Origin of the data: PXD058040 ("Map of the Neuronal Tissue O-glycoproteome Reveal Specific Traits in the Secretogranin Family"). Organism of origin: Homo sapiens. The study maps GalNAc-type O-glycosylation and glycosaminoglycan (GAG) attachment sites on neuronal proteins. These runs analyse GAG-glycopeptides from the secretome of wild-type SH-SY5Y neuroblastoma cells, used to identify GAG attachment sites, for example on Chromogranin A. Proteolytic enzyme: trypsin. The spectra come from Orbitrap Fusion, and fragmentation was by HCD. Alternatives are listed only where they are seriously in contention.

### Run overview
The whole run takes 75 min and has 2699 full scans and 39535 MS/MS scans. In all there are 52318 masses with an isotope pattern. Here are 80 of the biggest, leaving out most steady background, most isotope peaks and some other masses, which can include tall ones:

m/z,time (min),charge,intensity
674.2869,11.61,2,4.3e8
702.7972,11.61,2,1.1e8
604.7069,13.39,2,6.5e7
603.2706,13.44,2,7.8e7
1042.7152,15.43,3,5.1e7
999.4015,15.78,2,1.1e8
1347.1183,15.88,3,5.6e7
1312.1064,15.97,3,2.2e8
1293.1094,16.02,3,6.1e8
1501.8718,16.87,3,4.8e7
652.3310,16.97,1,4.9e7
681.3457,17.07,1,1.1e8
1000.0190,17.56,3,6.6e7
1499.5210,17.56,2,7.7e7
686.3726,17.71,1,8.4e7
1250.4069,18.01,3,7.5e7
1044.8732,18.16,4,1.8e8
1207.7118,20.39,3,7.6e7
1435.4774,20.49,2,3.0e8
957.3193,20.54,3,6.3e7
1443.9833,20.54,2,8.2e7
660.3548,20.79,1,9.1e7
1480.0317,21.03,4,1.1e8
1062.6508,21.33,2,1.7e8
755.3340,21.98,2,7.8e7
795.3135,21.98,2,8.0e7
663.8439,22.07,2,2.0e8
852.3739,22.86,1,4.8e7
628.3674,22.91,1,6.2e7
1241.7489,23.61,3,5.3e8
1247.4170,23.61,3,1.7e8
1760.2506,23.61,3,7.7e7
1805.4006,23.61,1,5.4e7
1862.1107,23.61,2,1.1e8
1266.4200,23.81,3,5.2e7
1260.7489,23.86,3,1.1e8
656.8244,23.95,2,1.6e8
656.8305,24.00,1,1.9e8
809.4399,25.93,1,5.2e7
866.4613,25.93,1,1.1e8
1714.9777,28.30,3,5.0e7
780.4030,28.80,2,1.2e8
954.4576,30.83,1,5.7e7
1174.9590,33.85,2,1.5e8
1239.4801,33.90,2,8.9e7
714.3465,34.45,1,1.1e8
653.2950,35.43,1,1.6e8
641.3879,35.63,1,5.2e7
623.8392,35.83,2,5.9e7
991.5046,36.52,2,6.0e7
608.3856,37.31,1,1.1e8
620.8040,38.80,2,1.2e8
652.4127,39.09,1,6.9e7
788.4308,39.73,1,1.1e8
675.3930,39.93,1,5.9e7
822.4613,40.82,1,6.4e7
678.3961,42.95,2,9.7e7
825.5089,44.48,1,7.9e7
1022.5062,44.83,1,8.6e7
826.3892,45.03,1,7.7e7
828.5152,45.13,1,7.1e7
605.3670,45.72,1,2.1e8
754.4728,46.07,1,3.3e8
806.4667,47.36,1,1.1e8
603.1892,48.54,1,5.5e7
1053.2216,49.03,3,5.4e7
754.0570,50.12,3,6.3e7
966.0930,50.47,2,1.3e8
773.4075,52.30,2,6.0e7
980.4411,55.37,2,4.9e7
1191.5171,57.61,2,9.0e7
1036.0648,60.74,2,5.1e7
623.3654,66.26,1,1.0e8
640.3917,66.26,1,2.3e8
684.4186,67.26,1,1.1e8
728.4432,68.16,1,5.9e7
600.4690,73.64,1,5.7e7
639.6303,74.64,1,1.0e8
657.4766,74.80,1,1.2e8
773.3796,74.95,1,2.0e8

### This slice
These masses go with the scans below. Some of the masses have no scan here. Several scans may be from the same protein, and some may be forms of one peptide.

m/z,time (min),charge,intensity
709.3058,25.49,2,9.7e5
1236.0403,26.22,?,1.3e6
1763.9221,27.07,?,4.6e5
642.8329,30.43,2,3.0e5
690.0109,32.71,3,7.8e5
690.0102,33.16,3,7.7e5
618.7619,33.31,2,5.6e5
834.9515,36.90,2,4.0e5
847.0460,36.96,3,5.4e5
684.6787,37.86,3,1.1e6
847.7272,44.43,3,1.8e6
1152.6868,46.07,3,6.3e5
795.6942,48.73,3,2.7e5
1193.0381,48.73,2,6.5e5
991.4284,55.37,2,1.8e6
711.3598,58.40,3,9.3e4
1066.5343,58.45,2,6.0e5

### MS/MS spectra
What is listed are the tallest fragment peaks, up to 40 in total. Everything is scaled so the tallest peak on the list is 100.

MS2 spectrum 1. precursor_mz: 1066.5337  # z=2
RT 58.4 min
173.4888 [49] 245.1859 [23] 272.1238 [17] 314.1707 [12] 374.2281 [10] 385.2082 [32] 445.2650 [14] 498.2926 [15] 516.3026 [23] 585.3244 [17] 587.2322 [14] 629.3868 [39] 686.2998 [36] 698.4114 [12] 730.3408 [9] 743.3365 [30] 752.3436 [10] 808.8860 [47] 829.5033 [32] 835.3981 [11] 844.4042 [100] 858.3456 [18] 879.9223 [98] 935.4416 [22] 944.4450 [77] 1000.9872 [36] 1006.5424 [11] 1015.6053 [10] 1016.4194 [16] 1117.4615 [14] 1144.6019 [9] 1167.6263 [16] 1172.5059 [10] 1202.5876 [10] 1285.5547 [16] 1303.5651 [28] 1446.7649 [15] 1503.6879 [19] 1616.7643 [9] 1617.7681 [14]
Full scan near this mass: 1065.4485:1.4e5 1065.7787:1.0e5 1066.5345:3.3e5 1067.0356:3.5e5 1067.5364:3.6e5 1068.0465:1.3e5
Peaks accounted for: y2 +LL at 245.1859 | y3 +E at 374.2281 | y4 +A at 445.2650 | y5 +A at 516.3026 | y6 +L at 629.3868 | y8 +TV at 829.5033 | y10 +SV at 1015.6053 | y15 at 1446.7649 | b5 at 587.2322 | b6 +V at 686.2998 | b8 +GD at 858.3456 | b10 +GT at 1016.4194 | b11 +T at 1117.4615 | b13 +SV at 1303.5651 | b15 +TV at 1503.6879 | b16 +L at 1616.7643 | y5-H2O at 498.2926 | b13-H2O at 1285.5547 | internal-VGD at 272.1238 | internal-AEL at 314.1707 | internal-LAAE at 385.2082 | b16 isotope at 1617.7681
Peptide call: VQDDEVGDGTTSVTVLAAELL - 99%
From: T-complex protein 1 subunit beta (CCT2, P78371)

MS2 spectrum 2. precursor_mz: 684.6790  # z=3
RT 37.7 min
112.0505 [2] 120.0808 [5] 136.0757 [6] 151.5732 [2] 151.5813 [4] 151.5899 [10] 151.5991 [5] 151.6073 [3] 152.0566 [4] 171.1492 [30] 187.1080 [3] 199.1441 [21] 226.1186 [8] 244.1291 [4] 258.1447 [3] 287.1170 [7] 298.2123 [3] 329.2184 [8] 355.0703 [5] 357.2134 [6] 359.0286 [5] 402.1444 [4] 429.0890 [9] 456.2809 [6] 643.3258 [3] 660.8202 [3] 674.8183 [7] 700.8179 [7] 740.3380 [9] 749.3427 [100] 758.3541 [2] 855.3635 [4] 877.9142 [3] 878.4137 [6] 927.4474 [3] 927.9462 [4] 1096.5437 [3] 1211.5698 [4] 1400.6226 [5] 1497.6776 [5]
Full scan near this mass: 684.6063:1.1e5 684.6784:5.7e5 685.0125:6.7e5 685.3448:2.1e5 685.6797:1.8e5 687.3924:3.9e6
Peaks accounted for: y2 +HM at 287.1170 | y3 +D at 402.1444 | y5 +LK at 643.3258 | y6 +D at 758.3541 | y12 at 1400.6226 | y12(2+) at 700.8179 | y13 +P at 1497.6776 | y13(2+) at 749.3427 | y16(2+) +SGL at 877.9142 | y17(2+) +V at 927.4474 | b2 +VV at 199.1441 | b3 +V at 298.2123 | y6-H2O at 740.3380 | a2 at 171.1492 | internal-VS at 187.1080 | internal-KD at 244.1291 | internal-SGL at 258.1447 | internal-DLK at 357.2134 | y16(2+) isotope at 878.4137 | y17(2+) isotope at 927.9462
Peptide call: VVVSGLPPSGSWQDLKDHM - 90%
From: Serine/arginine-rich splicing factor 1 (SRSF1, Q07955)

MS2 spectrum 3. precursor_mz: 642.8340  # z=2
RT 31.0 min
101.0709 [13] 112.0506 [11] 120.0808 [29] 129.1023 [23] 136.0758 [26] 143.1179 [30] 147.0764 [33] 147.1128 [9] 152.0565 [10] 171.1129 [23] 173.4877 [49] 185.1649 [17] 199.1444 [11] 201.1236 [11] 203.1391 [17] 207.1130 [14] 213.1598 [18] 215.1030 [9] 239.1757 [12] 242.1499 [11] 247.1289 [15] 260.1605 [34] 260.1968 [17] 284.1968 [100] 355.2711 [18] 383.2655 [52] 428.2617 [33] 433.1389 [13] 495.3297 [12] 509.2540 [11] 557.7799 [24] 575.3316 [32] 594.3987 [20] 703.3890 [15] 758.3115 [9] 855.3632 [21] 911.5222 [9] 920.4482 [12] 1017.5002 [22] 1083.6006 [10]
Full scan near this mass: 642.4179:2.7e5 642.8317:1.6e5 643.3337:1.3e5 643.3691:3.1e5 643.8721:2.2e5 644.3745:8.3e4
Peaks accounted for: y1 +K at 147.1128 | y2 +L at 260.1968 | y8 at 920.4482 | y9 +P at 1017.5002 | y9(2+) at 509.2540 | y10(2+) +P at 557.7799 | b2 +GL at 171.1129 | y1-H2O at 129.1023 | a2 at 143.1179 | Imm-Q at 101.0709
Peptide call: GLPPSGSWQDLK - 90%
From: Serine/arginine-rich splicing factor 1 (SRSF1, Q07955) (or a close relative)

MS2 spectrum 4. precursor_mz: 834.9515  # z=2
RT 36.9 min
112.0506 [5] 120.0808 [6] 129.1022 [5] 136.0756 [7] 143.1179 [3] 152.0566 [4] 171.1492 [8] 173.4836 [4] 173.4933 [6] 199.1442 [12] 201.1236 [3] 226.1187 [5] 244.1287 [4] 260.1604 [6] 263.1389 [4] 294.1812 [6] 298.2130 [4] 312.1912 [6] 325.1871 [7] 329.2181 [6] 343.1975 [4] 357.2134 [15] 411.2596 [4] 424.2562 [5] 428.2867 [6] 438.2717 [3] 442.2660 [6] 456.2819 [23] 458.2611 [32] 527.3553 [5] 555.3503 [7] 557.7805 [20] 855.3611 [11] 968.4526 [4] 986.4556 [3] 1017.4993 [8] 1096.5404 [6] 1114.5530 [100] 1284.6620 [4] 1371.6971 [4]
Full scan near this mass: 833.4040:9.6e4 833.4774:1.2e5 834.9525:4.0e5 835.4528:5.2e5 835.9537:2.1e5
Against scan 2, this peptide measures about 383.13 Da lighter. Recurring here: scan 2's b2 and b3. Shifted by that mass, divided by the ion's charge: that scan's y12 to 1017.4993 (y9 here), y13 to 1114.5530 (y10 here), y13(2+) to 557.7805 (y10(2+) here).
Peaks accounted for: y9 at 1017.4993 | y10 +P at 1114.5530 | y10(2+) at 557.7805 | y12 +GL at 1284.6620 | y13 +S at 1371.6971 | b2 +VV at 199.1442 | b3 +V at 298.2130 | b5 +SG at 442.2660 | b6 +L at 555.3503 | y1-H2O at 129.1022 | y3-H2O at 357.2134 | y10-H2O at 1096.5404 | b5-H2O at 424.2562 | a2 at 171.1492 | a6 at 527.3553 | internal-VSG-H2O at 226.1187 | internal-VSG at 244.1287 | internal-VVSG at 343.1975
Peptide call: VVVSGLPPSGSWQDLK - 90%
From: Serine/arginine-rich splicing factor 1 (SRSF1, Q07955)

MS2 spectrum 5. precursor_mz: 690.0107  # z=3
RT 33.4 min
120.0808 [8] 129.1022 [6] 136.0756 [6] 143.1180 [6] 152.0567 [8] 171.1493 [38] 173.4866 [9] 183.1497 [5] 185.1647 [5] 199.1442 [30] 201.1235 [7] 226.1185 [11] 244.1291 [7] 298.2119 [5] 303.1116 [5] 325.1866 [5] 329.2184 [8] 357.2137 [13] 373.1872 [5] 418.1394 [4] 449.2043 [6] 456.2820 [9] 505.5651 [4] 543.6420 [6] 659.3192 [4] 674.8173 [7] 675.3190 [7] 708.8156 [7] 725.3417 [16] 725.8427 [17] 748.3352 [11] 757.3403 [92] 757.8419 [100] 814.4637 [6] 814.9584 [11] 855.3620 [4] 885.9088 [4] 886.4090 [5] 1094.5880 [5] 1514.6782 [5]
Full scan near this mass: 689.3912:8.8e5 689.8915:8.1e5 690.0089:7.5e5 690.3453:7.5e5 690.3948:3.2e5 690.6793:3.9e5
Relative to scan 2, this peptide measures about 16.00 Da heavier. Shared peaks include that scan's b2 and b3. Moved by the same mass, divided by the ion's charge: scan 2's y2 to 303.1116, y3 to 418.1394, y5 to 659.3192, y12(2+) to 708.8156, y13(2+) to 757.3403.
Peaks accounted for: y2 +HM[Oxidation] at 303.1116 | y3 +D at 418.1394 | y5 +LK at 659.3192 | y12(2+) at 708.8156 | y13(2+) +P at 757.3403 | y16(2+) +SGL at 885.9088 | b2 +VV at 199.1442 | b3 +V at 298.2119 | y13-CH4SO(2+) at 725.3417 | y13-H2O(2+) at 748.3352 | a2 at 171.1493 | internal-KD at 244.1291 | internal-DLK at 357.2137 | y13-CH4SO(2+) isotope at 725.8427 | y13(2+) isotope at 757.8419 | y16(2+) isotope at 886.4090
Peptide call: VVVSGLPPSGSWQDLKDHM[Oxidation] - 85%; else other - 15%
From: Serine/arginine-rich splicing factor 1 (SRSF1, Q07955)

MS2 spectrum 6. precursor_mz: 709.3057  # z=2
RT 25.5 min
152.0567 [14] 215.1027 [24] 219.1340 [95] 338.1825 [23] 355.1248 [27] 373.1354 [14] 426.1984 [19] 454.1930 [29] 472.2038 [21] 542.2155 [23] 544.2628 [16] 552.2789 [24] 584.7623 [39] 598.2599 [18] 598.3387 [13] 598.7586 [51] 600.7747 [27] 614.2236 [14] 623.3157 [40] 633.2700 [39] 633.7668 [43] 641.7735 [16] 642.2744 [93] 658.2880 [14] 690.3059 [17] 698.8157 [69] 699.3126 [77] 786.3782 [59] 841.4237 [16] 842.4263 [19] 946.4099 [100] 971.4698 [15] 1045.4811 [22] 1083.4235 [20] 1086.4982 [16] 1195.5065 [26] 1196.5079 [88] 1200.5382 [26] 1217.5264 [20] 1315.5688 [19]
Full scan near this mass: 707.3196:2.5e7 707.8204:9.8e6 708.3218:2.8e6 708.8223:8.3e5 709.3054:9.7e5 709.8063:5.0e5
Peaks accounted for: y2 +YR at 338.1825 | y4 +DV at 552.2789 | y5 +A at 623.3157 | y6 +Y at 786.3782 | y7 +C[Carbamidomethyl] at 946.4099 | y8 +V at 1045.4811 | y10 +GD at 1217.5264 | b4 at 373.1354 | b5 +V at 472.2038 | b4-H2O at 355.1248 | b5-H2O at 454.1930 | b6-H2O at 614.2236
Peptide call: EAGDVC[Carbamidomethyl]YADVYR - 99%
From: Serine/arginine-rich splicing factor 1 (SRSF1, Q07955)

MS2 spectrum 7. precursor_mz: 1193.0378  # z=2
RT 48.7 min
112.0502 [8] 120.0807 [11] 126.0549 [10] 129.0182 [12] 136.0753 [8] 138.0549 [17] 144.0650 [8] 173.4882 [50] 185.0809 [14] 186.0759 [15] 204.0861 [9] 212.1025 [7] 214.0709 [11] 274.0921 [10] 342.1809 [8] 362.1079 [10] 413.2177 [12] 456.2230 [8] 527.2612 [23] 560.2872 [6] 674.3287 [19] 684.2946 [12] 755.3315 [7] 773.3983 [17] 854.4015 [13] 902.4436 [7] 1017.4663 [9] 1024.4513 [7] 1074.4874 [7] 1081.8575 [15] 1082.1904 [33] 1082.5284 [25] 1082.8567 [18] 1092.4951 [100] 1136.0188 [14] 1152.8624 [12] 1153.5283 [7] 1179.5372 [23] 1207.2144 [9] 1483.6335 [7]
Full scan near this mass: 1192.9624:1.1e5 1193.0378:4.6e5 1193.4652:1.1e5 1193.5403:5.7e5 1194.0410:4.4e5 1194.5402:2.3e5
Peaks accounted for: y10 at 1092.4951 | y13 +FED at 1483.6335 | y20(2+) at 1136.0188 | b3 +GGP at 212.1025 | b5 +PF at 456.2230 | b6 +A at 527.2612 | b7 +F at 674.3287 | b8 +V at 773.3983 | b9 +E at 902.4436 | b19(2+) at 1024.4513 | y10-H2O at 1074.4874 | internal-PPF at 342.1809 | internal-PPFA at 413.2177 | internal-PPFAF at 560.2872 | internal-PRDAED at 684.2946 | Imm-F at 120.0807 | Imm-Y at 136.0753
Peptide call: GGPPFAFVEFEDPRDAEDAVYG - 90%
From: Serine/arginine-rich splicing factor 1 (SRSF1, Q07955)

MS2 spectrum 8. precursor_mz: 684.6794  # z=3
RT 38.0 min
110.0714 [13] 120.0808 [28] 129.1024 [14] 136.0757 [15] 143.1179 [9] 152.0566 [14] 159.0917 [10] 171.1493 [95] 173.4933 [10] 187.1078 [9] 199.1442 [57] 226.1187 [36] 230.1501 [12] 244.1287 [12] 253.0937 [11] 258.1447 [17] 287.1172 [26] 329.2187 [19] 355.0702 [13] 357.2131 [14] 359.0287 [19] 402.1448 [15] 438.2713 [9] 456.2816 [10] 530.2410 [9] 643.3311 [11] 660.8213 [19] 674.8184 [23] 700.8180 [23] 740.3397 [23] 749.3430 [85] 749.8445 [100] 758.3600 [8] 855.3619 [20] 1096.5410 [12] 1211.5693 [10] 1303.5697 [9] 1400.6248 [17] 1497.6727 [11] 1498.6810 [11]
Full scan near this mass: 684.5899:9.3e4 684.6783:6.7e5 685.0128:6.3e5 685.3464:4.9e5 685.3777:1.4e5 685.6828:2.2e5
The same precursor as scan 2 and at about the same time. The peaks in common include that scan's y2, y3, y5, y6, y12, y12(2+), y13 and y13(2+).
Peaks accounted for: y2 +HM at 287.1172 | y3 +D at 402.1448 | y4 +K at 530.2410 | y5 +L at 643.3311 | y6 +D at 758.3600 | y11 at 1303.5697 | y12 +P at 1400.6248 | y12(2+) at 700.8180 | y13 +P at 1497.6727 | y13(2+) at 749.3430 | b2 +VV at 199.1442 | y6-H2O at 740.3397 | a2 at 171.1493 | internal-VS at 187.1078 | internal-KD at 244.1287 | internal-DH at 253.0937 | internal-SGL at 258.1447 | internal-DLK at 357.2131 | Imm-H at 110.0714 | Imm-W at 159.0917 | y13(2+) isotope at 749.8445 | y13 isotope at 1498.6810
Peptide call: VVVSGLPPSGSWQDLKDHM - 99%
From: Serine/arginine-rich splicing factor 1 (SRSF1, Q07955)

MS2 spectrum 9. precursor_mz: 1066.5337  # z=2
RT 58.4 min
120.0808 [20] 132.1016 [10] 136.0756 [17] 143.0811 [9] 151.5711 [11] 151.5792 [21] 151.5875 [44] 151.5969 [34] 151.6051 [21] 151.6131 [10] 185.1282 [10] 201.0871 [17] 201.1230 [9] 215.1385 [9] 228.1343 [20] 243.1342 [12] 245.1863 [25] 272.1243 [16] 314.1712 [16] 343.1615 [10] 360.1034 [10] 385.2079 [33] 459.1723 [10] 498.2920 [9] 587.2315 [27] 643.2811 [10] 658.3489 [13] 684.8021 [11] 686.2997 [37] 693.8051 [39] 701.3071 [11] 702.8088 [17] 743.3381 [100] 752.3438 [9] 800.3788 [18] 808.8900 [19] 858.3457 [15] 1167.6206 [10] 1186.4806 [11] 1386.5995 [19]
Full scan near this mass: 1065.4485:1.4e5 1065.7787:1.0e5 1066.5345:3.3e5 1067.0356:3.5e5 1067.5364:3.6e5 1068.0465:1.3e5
The same precursor as scan 1 and at about the same time. Recurring here: that scan's b5, b6, b8 and y2.
Peaks accounted for: y1 +L at 132.1016 | y2 +L at 245.1863 | b2 +VQ at 228.1343 | b3 +D at 343.1615 | b5 +DE at 587.2315 | b6 +V at 686.2997 | b8 +GD at 858.3457 | y5-H2O at 498.2920 | b12-H2O at 1186.4806 | b14-H2O at 1386.5995 | internal-VGD at 272.1243 | internal-AEL at 314.1712 | internal-DDE at 360.1034 | internal-LAAE at 385.2079 | internal-DDEV at 459.1723
Peptide call: VQDDEVGDGTTSVTVLAAELL - 90%
From: T-complex protein 1 subunit beta (CCT2, P78371)

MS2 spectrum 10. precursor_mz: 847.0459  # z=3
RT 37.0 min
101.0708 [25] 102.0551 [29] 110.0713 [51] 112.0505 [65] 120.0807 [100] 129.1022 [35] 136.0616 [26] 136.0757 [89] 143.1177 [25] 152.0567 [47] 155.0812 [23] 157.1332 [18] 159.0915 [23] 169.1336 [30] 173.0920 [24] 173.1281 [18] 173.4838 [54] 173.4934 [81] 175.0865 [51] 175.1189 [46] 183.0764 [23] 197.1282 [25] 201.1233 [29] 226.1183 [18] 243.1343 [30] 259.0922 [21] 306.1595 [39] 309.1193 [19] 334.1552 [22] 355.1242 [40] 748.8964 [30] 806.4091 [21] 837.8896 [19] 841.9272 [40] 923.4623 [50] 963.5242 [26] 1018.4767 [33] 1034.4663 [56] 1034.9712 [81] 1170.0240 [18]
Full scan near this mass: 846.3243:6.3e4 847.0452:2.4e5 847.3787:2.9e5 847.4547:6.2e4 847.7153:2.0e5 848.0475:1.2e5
Peaks accounted for: y1 +R at 175.1189 | y9 at 963.5242 | y13(2+) at 748.8964 | y14(2+) +D at 806.4091 | y15(2+) +A at 841.9272 | y16(2+) +Y at 923.4623 | y17(2+) +C[Cysteinyl] at 1034.4663 | y20(2+) +GDV at 1170.0240 | b2-H2O at 183.0764 | b4-H2O at 355.1242 | a1 at 102.0551 | a2 at 173.0920 | Imm-F at 120.0807 | Imm-Y at 136.0757 | y17(2+) isotope at 1034.9712
Peptide call: EAGDVC[Cysteinyl]YADVYRDGTGVVEFVR - 40%; else other - 60%
From: Serine/arginine-rich splicing factor 1 (SRSF1, Q07955), if the peptide is right

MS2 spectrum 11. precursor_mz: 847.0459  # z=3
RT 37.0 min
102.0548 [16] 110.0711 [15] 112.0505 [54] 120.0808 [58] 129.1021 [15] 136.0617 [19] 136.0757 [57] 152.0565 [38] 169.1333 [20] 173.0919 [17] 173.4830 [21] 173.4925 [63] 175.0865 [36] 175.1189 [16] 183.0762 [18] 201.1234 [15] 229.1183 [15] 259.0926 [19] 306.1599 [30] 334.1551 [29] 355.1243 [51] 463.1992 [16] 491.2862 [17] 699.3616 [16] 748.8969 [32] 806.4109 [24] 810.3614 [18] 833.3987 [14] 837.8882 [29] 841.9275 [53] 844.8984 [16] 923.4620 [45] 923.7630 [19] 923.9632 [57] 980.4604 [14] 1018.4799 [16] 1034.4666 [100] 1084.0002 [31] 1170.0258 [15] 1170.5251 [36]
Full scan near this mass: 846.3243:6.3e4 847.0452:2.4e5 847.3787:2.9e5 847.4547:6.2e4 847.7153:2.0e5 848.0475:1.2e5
Peaks accounted for: y1 +R at 175.1189 | y12(2+) at 699.3616 | y13(2+) +V at 748.8969 | y14(2+) +D at 806.4109 | y15(2+) +A at 841.9275 | y16(2+) +Y at 923.4620 | y17(2+) +C[Cysteinyl] at 1034.4666 | y18(2+) +V at 1084.0002 | y20(2+) +GD at 1170.0258 | b2-H2O at 183.0762 | b4-H2O at 355.1243 | a1 at 102.0548 | a2 at 173.0919 | internal-VE-CO at 201.1234 | internal-VE at 229.1183 | Imm-F at 120.0808 | Imm-Y at 136.0757 | y16(2+) isotope at 923.9632 | y20(2+) isotope at 1170.5251
Peptide call: EAGDVC[Cysteinyl]YADVYRDGTGVVEFVR - 40%; else other - 60%
From: Serine/arginine-rich splicing factor 1 (SRSF1, Q07955), if the peptide is right

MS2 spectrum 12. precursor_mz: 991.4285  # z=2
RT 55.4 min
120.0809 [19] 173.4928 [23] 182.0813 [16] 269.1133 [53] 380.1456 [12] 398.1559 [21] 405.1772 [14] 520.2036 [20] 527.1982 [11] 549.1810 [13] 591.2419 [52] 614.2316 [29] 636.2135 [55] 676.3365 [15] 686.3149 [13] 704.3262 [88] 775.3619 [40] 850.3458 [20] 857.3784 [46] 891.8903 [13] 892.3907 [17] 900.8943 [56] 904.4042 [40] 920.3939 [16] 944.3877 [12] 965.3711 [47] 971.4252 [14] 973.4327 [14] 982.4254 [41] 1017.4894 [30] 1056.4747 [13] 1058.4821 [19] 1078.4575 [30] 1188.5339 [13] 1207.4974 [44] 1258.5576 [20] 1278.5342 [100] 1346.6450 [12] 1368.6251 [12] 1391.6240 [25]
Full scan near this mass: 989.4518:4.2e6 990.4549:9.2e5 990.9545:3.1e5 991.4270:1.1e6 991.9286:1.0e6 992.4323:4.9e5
Peaks accounted for: y3 +DDR at 405.1772 | y4 +D at 520.2036 | p-H2O(2+) at 982.4254
Peptide call: SIMDADSLWVDTQDDDR - 40%; else other - 60%
From: Microtubule-associated protein 2 (MAP2, P11137), if the peptide is right

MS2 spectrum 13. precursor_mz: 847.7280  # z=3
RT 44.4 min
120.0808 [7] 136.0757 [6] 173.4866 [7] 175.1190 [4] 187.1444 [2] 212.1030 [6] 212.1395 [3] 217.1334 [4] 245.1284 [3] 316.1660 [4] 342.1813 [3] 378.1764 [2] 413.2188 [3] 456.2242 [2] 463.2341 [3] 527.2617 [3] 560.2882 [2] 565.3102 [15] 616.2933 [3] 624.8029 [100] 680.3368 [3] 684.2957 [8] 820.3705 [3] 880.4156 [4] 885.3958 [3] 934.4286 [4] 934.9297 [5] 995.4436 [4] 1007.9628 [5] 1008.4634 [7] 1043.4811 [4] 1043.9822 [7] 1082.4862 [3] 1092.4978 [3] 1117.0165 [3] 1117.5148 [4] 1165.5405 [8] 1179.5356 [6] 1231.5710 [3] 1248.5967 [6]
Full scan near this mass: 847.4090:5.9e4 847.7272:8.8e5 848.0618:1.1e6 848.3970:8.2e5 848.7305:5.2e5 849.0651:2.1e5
Relative to scan 7, this peptide measures about 156.10 Da heavier. Recurring here: scan 7's b3, b5 and b6. Shifted by that mass: that scan's y10 to 1248.5967 (y11 here).
Peaks accounted for: y1 +R at 175.1190 | y5 at 565.3102 | y6 +D at 680.3368 | y8 +AE at 880.4156 | y9 +D at 995.4436 | y11 +PR at 1248.5967 | y11(2+) at 624.8029 | y14(2+) +FED at 820.3705 | y16(2+) +VE at 934.4286 | y17(2+) +F at 1007.9628 | y18(2+) +A at 1043.4811 | y19(2+) +F at 1117.0165 | y20(2+) +P at 1165.5405 | b3 +GGP at 212.1030 | b5 +PF at 456.2242 | b6 +A at 527.2617 | y3-NH3 at 378.1764 | y11-NH3 at 1231.5710 | y11-NH3(2+) at 616.2933 | internal-PF-CO at 217.1334 | internal-PF at 245.1284 | internal-PFA at 316.1660 | internal-PPF at 342.1813 | internal-PPFA at 413.2188 | internal-PFAF at 463.2341 | internal-PPFAF at 560.2882 | internal-PRDAED at 684.2957 | Imm-F at 120.0808 | Imm-Y at 136.0757 | y16(2+) isotope at 934.9297 | y17(2+) isotope at 1008.4634 | y18(2+) isotope at 1043.9822 | y19(2+) isotope at 1117.5148
Peptide call: GGPPFAFVEFEDPRDAEDAVYGR - 99%
From: Serine/arginine-rich splicing factor 1 (SRSF1, Q07955)

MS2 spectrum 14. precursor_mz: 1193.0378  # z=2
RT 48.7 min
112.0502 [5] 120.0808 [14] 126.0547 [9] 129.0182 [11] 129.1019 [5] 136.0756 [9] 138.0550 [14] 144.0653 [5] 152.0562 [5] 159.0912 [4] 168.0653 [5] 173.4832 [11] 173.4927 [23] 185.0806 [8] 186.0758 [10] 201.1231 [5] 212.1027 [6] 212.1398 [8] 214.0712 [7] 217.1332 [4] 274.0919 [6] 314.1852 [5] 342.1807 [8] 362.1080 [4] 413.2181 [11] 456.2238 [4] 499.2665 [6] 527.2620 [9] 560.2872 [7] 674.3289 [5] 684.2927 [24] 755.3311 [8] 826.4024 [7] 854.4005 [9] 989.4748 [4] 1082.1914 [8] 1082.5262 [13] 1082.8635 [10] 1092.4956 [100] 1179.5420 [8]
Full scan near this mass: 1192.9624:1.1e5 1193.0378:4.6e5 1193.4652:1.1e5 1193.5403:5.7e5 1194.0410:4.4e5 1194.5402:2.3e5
The same precursor as scan 7 and at about the same time. Shared peaks include that scan's b3, b5, b6, b7 and y10.
Peaks accounted for: y10 at 1092.4956 | b3 +GGP at 212.1027 | b5 +PF at 456.2238 | b6 +A at 527.2620 | b7 +F at 674.3289 | a6 at 499.2665 | internal-PPF at 342.1807 | internal-PPFA at 413.2181 | internal-PPFAF at 560.2872 | internal-PRDAED at 684.2927 | Imm-F at 120.0808 | Imm-Y at 136.0756
Peptide call: GGPPFAFVEFEDPRDAEDAVYG - 60%; else other - 40%
From: Serine/arginine-rich splicing factor 1 (SRSF1, Q07955), if the peptide is right

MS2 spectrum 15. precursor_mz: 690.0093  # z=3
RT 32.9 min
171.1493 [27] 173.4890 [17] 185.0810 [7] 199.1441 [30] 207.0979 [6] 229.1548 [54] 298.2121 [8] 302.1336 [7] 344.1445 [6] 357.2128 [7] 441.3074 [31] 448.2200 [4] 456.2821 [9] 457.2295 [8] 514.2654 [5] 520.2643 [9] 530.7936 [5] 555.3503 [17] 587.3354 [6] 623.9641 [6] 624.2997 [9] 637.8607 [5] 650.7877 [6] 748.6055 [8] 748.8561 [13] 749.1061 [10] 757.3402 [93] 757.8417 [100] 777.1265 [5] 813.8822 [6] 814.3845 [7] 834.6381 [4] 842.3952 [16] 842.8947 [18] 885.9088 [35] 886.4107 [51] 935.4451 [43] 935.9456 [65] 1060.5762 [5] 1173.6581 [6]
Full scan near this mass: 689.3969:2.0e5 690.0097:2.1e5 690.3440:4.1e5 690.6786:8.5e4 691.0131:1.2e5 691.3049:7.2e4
The same precursor as scan 5 and at about the same time. A modification may sit on another residue here, which would move the fragments between the two sites. Recurring here: scan 5's b2, b3, y13(2+) and y16(2+).
Peaks accounted for: y7 at 886.4107 | y13(2+) at 757.3402 | y14(2+) +L at 813.8822 | y15(2+) +G at 842.3952 | y16(2+) +S at 885.9088 | y17(2+) +V at 935.4451 | y17(3+) at 623.9641 | b2 +VV at 199.1441 | b3 +V at 298.2121 | b6 +SGL at 555.3503 | a2 at 171.1493 | internal-DLK at 357.2128 | y17(3+) isotope at 624.2997 | y13(2+) isotope at 757.8417 | y14(2+) isotope at 814.3845 | y15(2+) isotope at 842.8947 | y17(2+) isotope at 935.9456
Peptide call: VVVSGLPPSGSW[Oxidation]QDLKDHM - 60%; else VVVSGLPPSGSWQDLKDHM[Oxidation] - 20%; else other - 20%
These differ only in where the modification sits.
From: Serine/arginine-rich splicing factor 1 (SRSF1, Q07955), if the peptide is right

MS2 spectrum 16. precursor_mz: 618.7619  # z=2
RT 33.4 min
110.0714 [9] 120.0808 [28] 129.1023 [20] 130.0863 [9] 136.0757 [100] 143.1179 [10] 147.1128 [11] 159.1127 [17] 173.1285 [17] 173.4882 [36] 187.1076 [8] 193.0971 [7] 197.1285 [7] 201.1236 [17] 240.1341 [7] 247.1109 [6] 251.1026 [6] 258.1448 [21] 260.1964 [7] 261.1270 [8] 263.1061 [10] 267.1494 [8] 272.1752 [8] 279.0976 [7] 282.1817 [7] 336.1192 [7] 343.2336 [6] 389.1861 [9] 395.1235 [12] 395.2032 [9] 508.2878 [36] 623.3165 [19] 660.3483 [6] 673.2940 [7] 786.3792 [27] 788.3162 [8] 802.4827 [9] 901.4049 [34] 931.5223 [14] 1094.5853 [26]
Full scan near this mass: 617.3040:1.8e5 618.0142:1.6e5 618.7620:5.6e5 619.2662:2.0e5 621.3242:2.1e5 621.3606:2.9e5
Peaks accounted for: y4 at 508.2878 | y5 +D at 623.3165 | y6 +Y at 786.3792 | y7 +D at 901.4049 | b3 +DGY at 336.1192 | Imm-Y at 136.0757
Peptide call: DGYDYDGYRL - 90%
From: Serine/arginine-rich splicing factor 1 (SRSF1, Q07955)

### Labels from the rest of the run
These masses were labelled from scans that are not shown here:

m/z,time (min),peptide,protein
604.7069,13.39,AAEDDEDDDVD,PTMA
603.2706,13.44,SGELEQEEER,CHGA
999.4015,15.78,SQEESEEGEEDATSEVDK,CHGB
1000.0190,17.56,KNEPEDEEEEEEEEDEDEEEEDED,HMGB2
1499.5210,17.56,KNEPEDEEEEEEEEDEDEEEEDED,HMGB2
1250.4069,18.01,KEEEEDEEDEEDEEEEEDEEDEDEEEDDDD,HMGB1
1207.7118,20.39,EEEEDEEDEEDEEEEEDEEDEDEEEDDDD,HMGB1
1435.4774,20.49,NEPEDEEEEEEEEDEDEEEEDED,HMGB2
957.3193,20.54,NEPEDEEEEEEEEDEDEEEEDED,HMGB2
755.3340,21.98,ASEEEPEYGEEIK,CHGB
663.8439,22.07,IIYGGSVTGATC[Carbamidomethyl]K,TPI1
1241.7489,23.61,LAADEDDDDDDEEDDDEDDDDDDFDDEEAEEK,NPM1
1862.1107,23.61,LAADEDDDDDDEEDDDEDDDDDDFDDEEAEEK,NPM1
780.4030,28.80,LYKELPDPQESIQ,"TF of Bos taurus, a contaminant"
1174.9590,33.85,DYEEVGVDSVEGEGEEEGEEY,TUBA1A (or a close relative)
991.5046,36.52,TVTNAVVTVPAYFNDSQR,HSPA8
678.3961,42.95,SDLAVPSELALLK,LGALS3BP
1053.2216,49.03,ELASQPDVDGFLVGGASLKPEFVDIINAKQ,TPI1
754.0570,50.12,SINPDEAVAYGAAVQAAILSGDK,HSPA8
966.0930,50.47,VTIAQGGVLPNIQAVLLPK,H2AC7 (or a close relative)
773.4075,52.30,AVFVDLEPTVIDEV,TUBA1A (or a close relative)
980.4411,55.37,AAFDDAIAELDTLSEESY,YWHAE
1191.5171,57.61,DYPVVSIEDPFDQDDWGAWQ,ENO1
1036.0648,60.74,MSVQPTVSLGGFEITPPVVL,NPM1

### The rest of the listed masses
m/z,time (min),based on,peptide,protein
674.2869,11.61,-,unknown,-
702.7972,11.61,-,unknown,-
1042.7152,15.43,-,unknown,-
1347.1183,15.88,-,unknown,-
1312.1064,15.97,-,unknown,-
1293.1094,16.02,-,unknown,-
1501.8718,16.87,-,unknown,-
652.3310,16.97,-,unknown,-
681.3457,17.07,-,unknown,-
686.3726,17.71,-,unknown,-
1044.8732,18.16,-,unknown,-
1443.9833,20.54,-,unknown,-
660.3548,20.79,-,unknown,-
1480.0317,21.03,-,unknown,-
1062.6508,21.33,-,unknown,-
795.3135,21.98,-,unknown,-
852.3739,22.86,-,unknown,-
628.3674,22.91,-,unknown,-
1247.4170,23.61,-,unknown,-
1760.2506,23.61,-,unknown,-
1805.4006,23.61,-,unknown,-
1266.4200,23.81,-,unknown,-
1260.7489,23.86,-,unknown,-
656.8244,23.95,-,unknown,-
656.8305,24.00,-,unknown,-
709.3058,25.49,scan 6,EAGDVC[Carbamidomethyl]YADVYR,SRSF1
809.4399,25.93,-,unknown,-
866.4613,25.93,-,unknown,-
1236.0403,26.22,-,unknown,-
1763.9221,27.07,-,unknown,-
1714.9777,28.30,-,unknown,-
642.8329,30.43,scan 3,GLPPSGSWQDLK,SRSF1 (or a close relative)
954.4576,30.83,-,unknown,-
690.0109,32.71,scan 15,VVVSGLPPSGSW[Oxidation]QDLKDHM (uncertain),"SRSF1, if the peptide is right"
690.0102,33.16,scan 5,VVVSGLPPSGSWQDLKDHM[Oxidation],SRSF1
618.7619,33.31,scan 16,DGYDYDGYRL,SRSF1
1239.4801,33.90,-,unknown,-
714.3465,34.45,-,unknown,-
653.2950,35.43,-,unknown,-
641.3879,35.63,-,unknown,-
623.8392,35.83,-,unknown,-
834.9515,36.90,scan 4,VVVSGLPPSGSWQDLK,SRSF1
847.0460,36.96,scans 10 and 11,EAGDVC[Cysteinyl]YADVYRDGTGVVEFVR (only a guess),"SRSF1, if the peptide is right"
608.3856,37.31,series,"probably a PEG-type polymer or detergent, one of a series with steps of C2H4O",-
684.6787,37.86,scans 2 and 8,VVVSGLPPSGSWQDLKDHM,SRSF1
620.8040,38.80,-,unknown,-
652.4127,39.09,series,"probably a PEG-type polymer or detergent, one of a series with steps of C2H4O",-
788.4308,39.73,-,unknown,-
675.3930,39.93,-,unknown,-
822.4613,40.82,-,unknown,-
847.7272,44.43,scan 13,GGPPFAFVEFEDPRDAEDAVYGR,SRSF1
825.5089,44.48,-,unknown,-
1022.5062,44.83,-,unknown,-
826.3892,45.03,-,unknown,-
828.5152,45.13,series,"probably a PEG-type polymer or detergent, one of a series with steps of C2H4O",-
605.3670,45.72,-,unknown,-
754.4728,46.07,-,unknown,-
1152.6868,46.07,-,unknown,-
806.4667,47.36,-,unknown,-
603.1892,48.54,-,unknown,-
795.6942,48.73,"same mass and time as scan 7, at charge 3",GGPPFAFVEFEDPRDAEDAVYG,SRSF1
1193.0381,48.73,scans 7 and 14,GGPPFAFVEFEDPRDAEDAVYG,SRSF1
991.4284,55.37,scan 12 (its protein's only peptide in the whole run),SIMDADSLWVDTQDDDR (only a guess),"MAP2, if the peptide is right (rests on one peptide)"
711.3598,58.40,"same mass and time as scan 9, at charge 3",VQDDEVGDGTTSVTVLAAELL,CCT2
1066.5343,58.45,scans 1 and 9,VQDDEVGDGTTSVTVLAAELL,CCT2
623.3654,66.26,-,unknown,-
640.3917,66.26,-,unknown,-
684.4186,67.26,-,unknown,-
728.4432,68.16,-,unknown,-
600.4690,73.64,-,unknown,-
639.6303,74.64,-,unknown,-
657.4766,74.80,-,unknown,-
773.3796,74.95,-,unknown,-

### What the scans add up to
- Scans 2, 3, 4, 5, 6, 7, 8, 13 and 16: 7 peptides of Serine/arginine-rich splicing factor 1 (SRSF1, Q07955). These scans cover residues 52-84, 123-141 and 143-154 of its 248 residues. 1 of the peptides could also come from a close relative. Scans 10, 11, 14 and 15 may belong here too.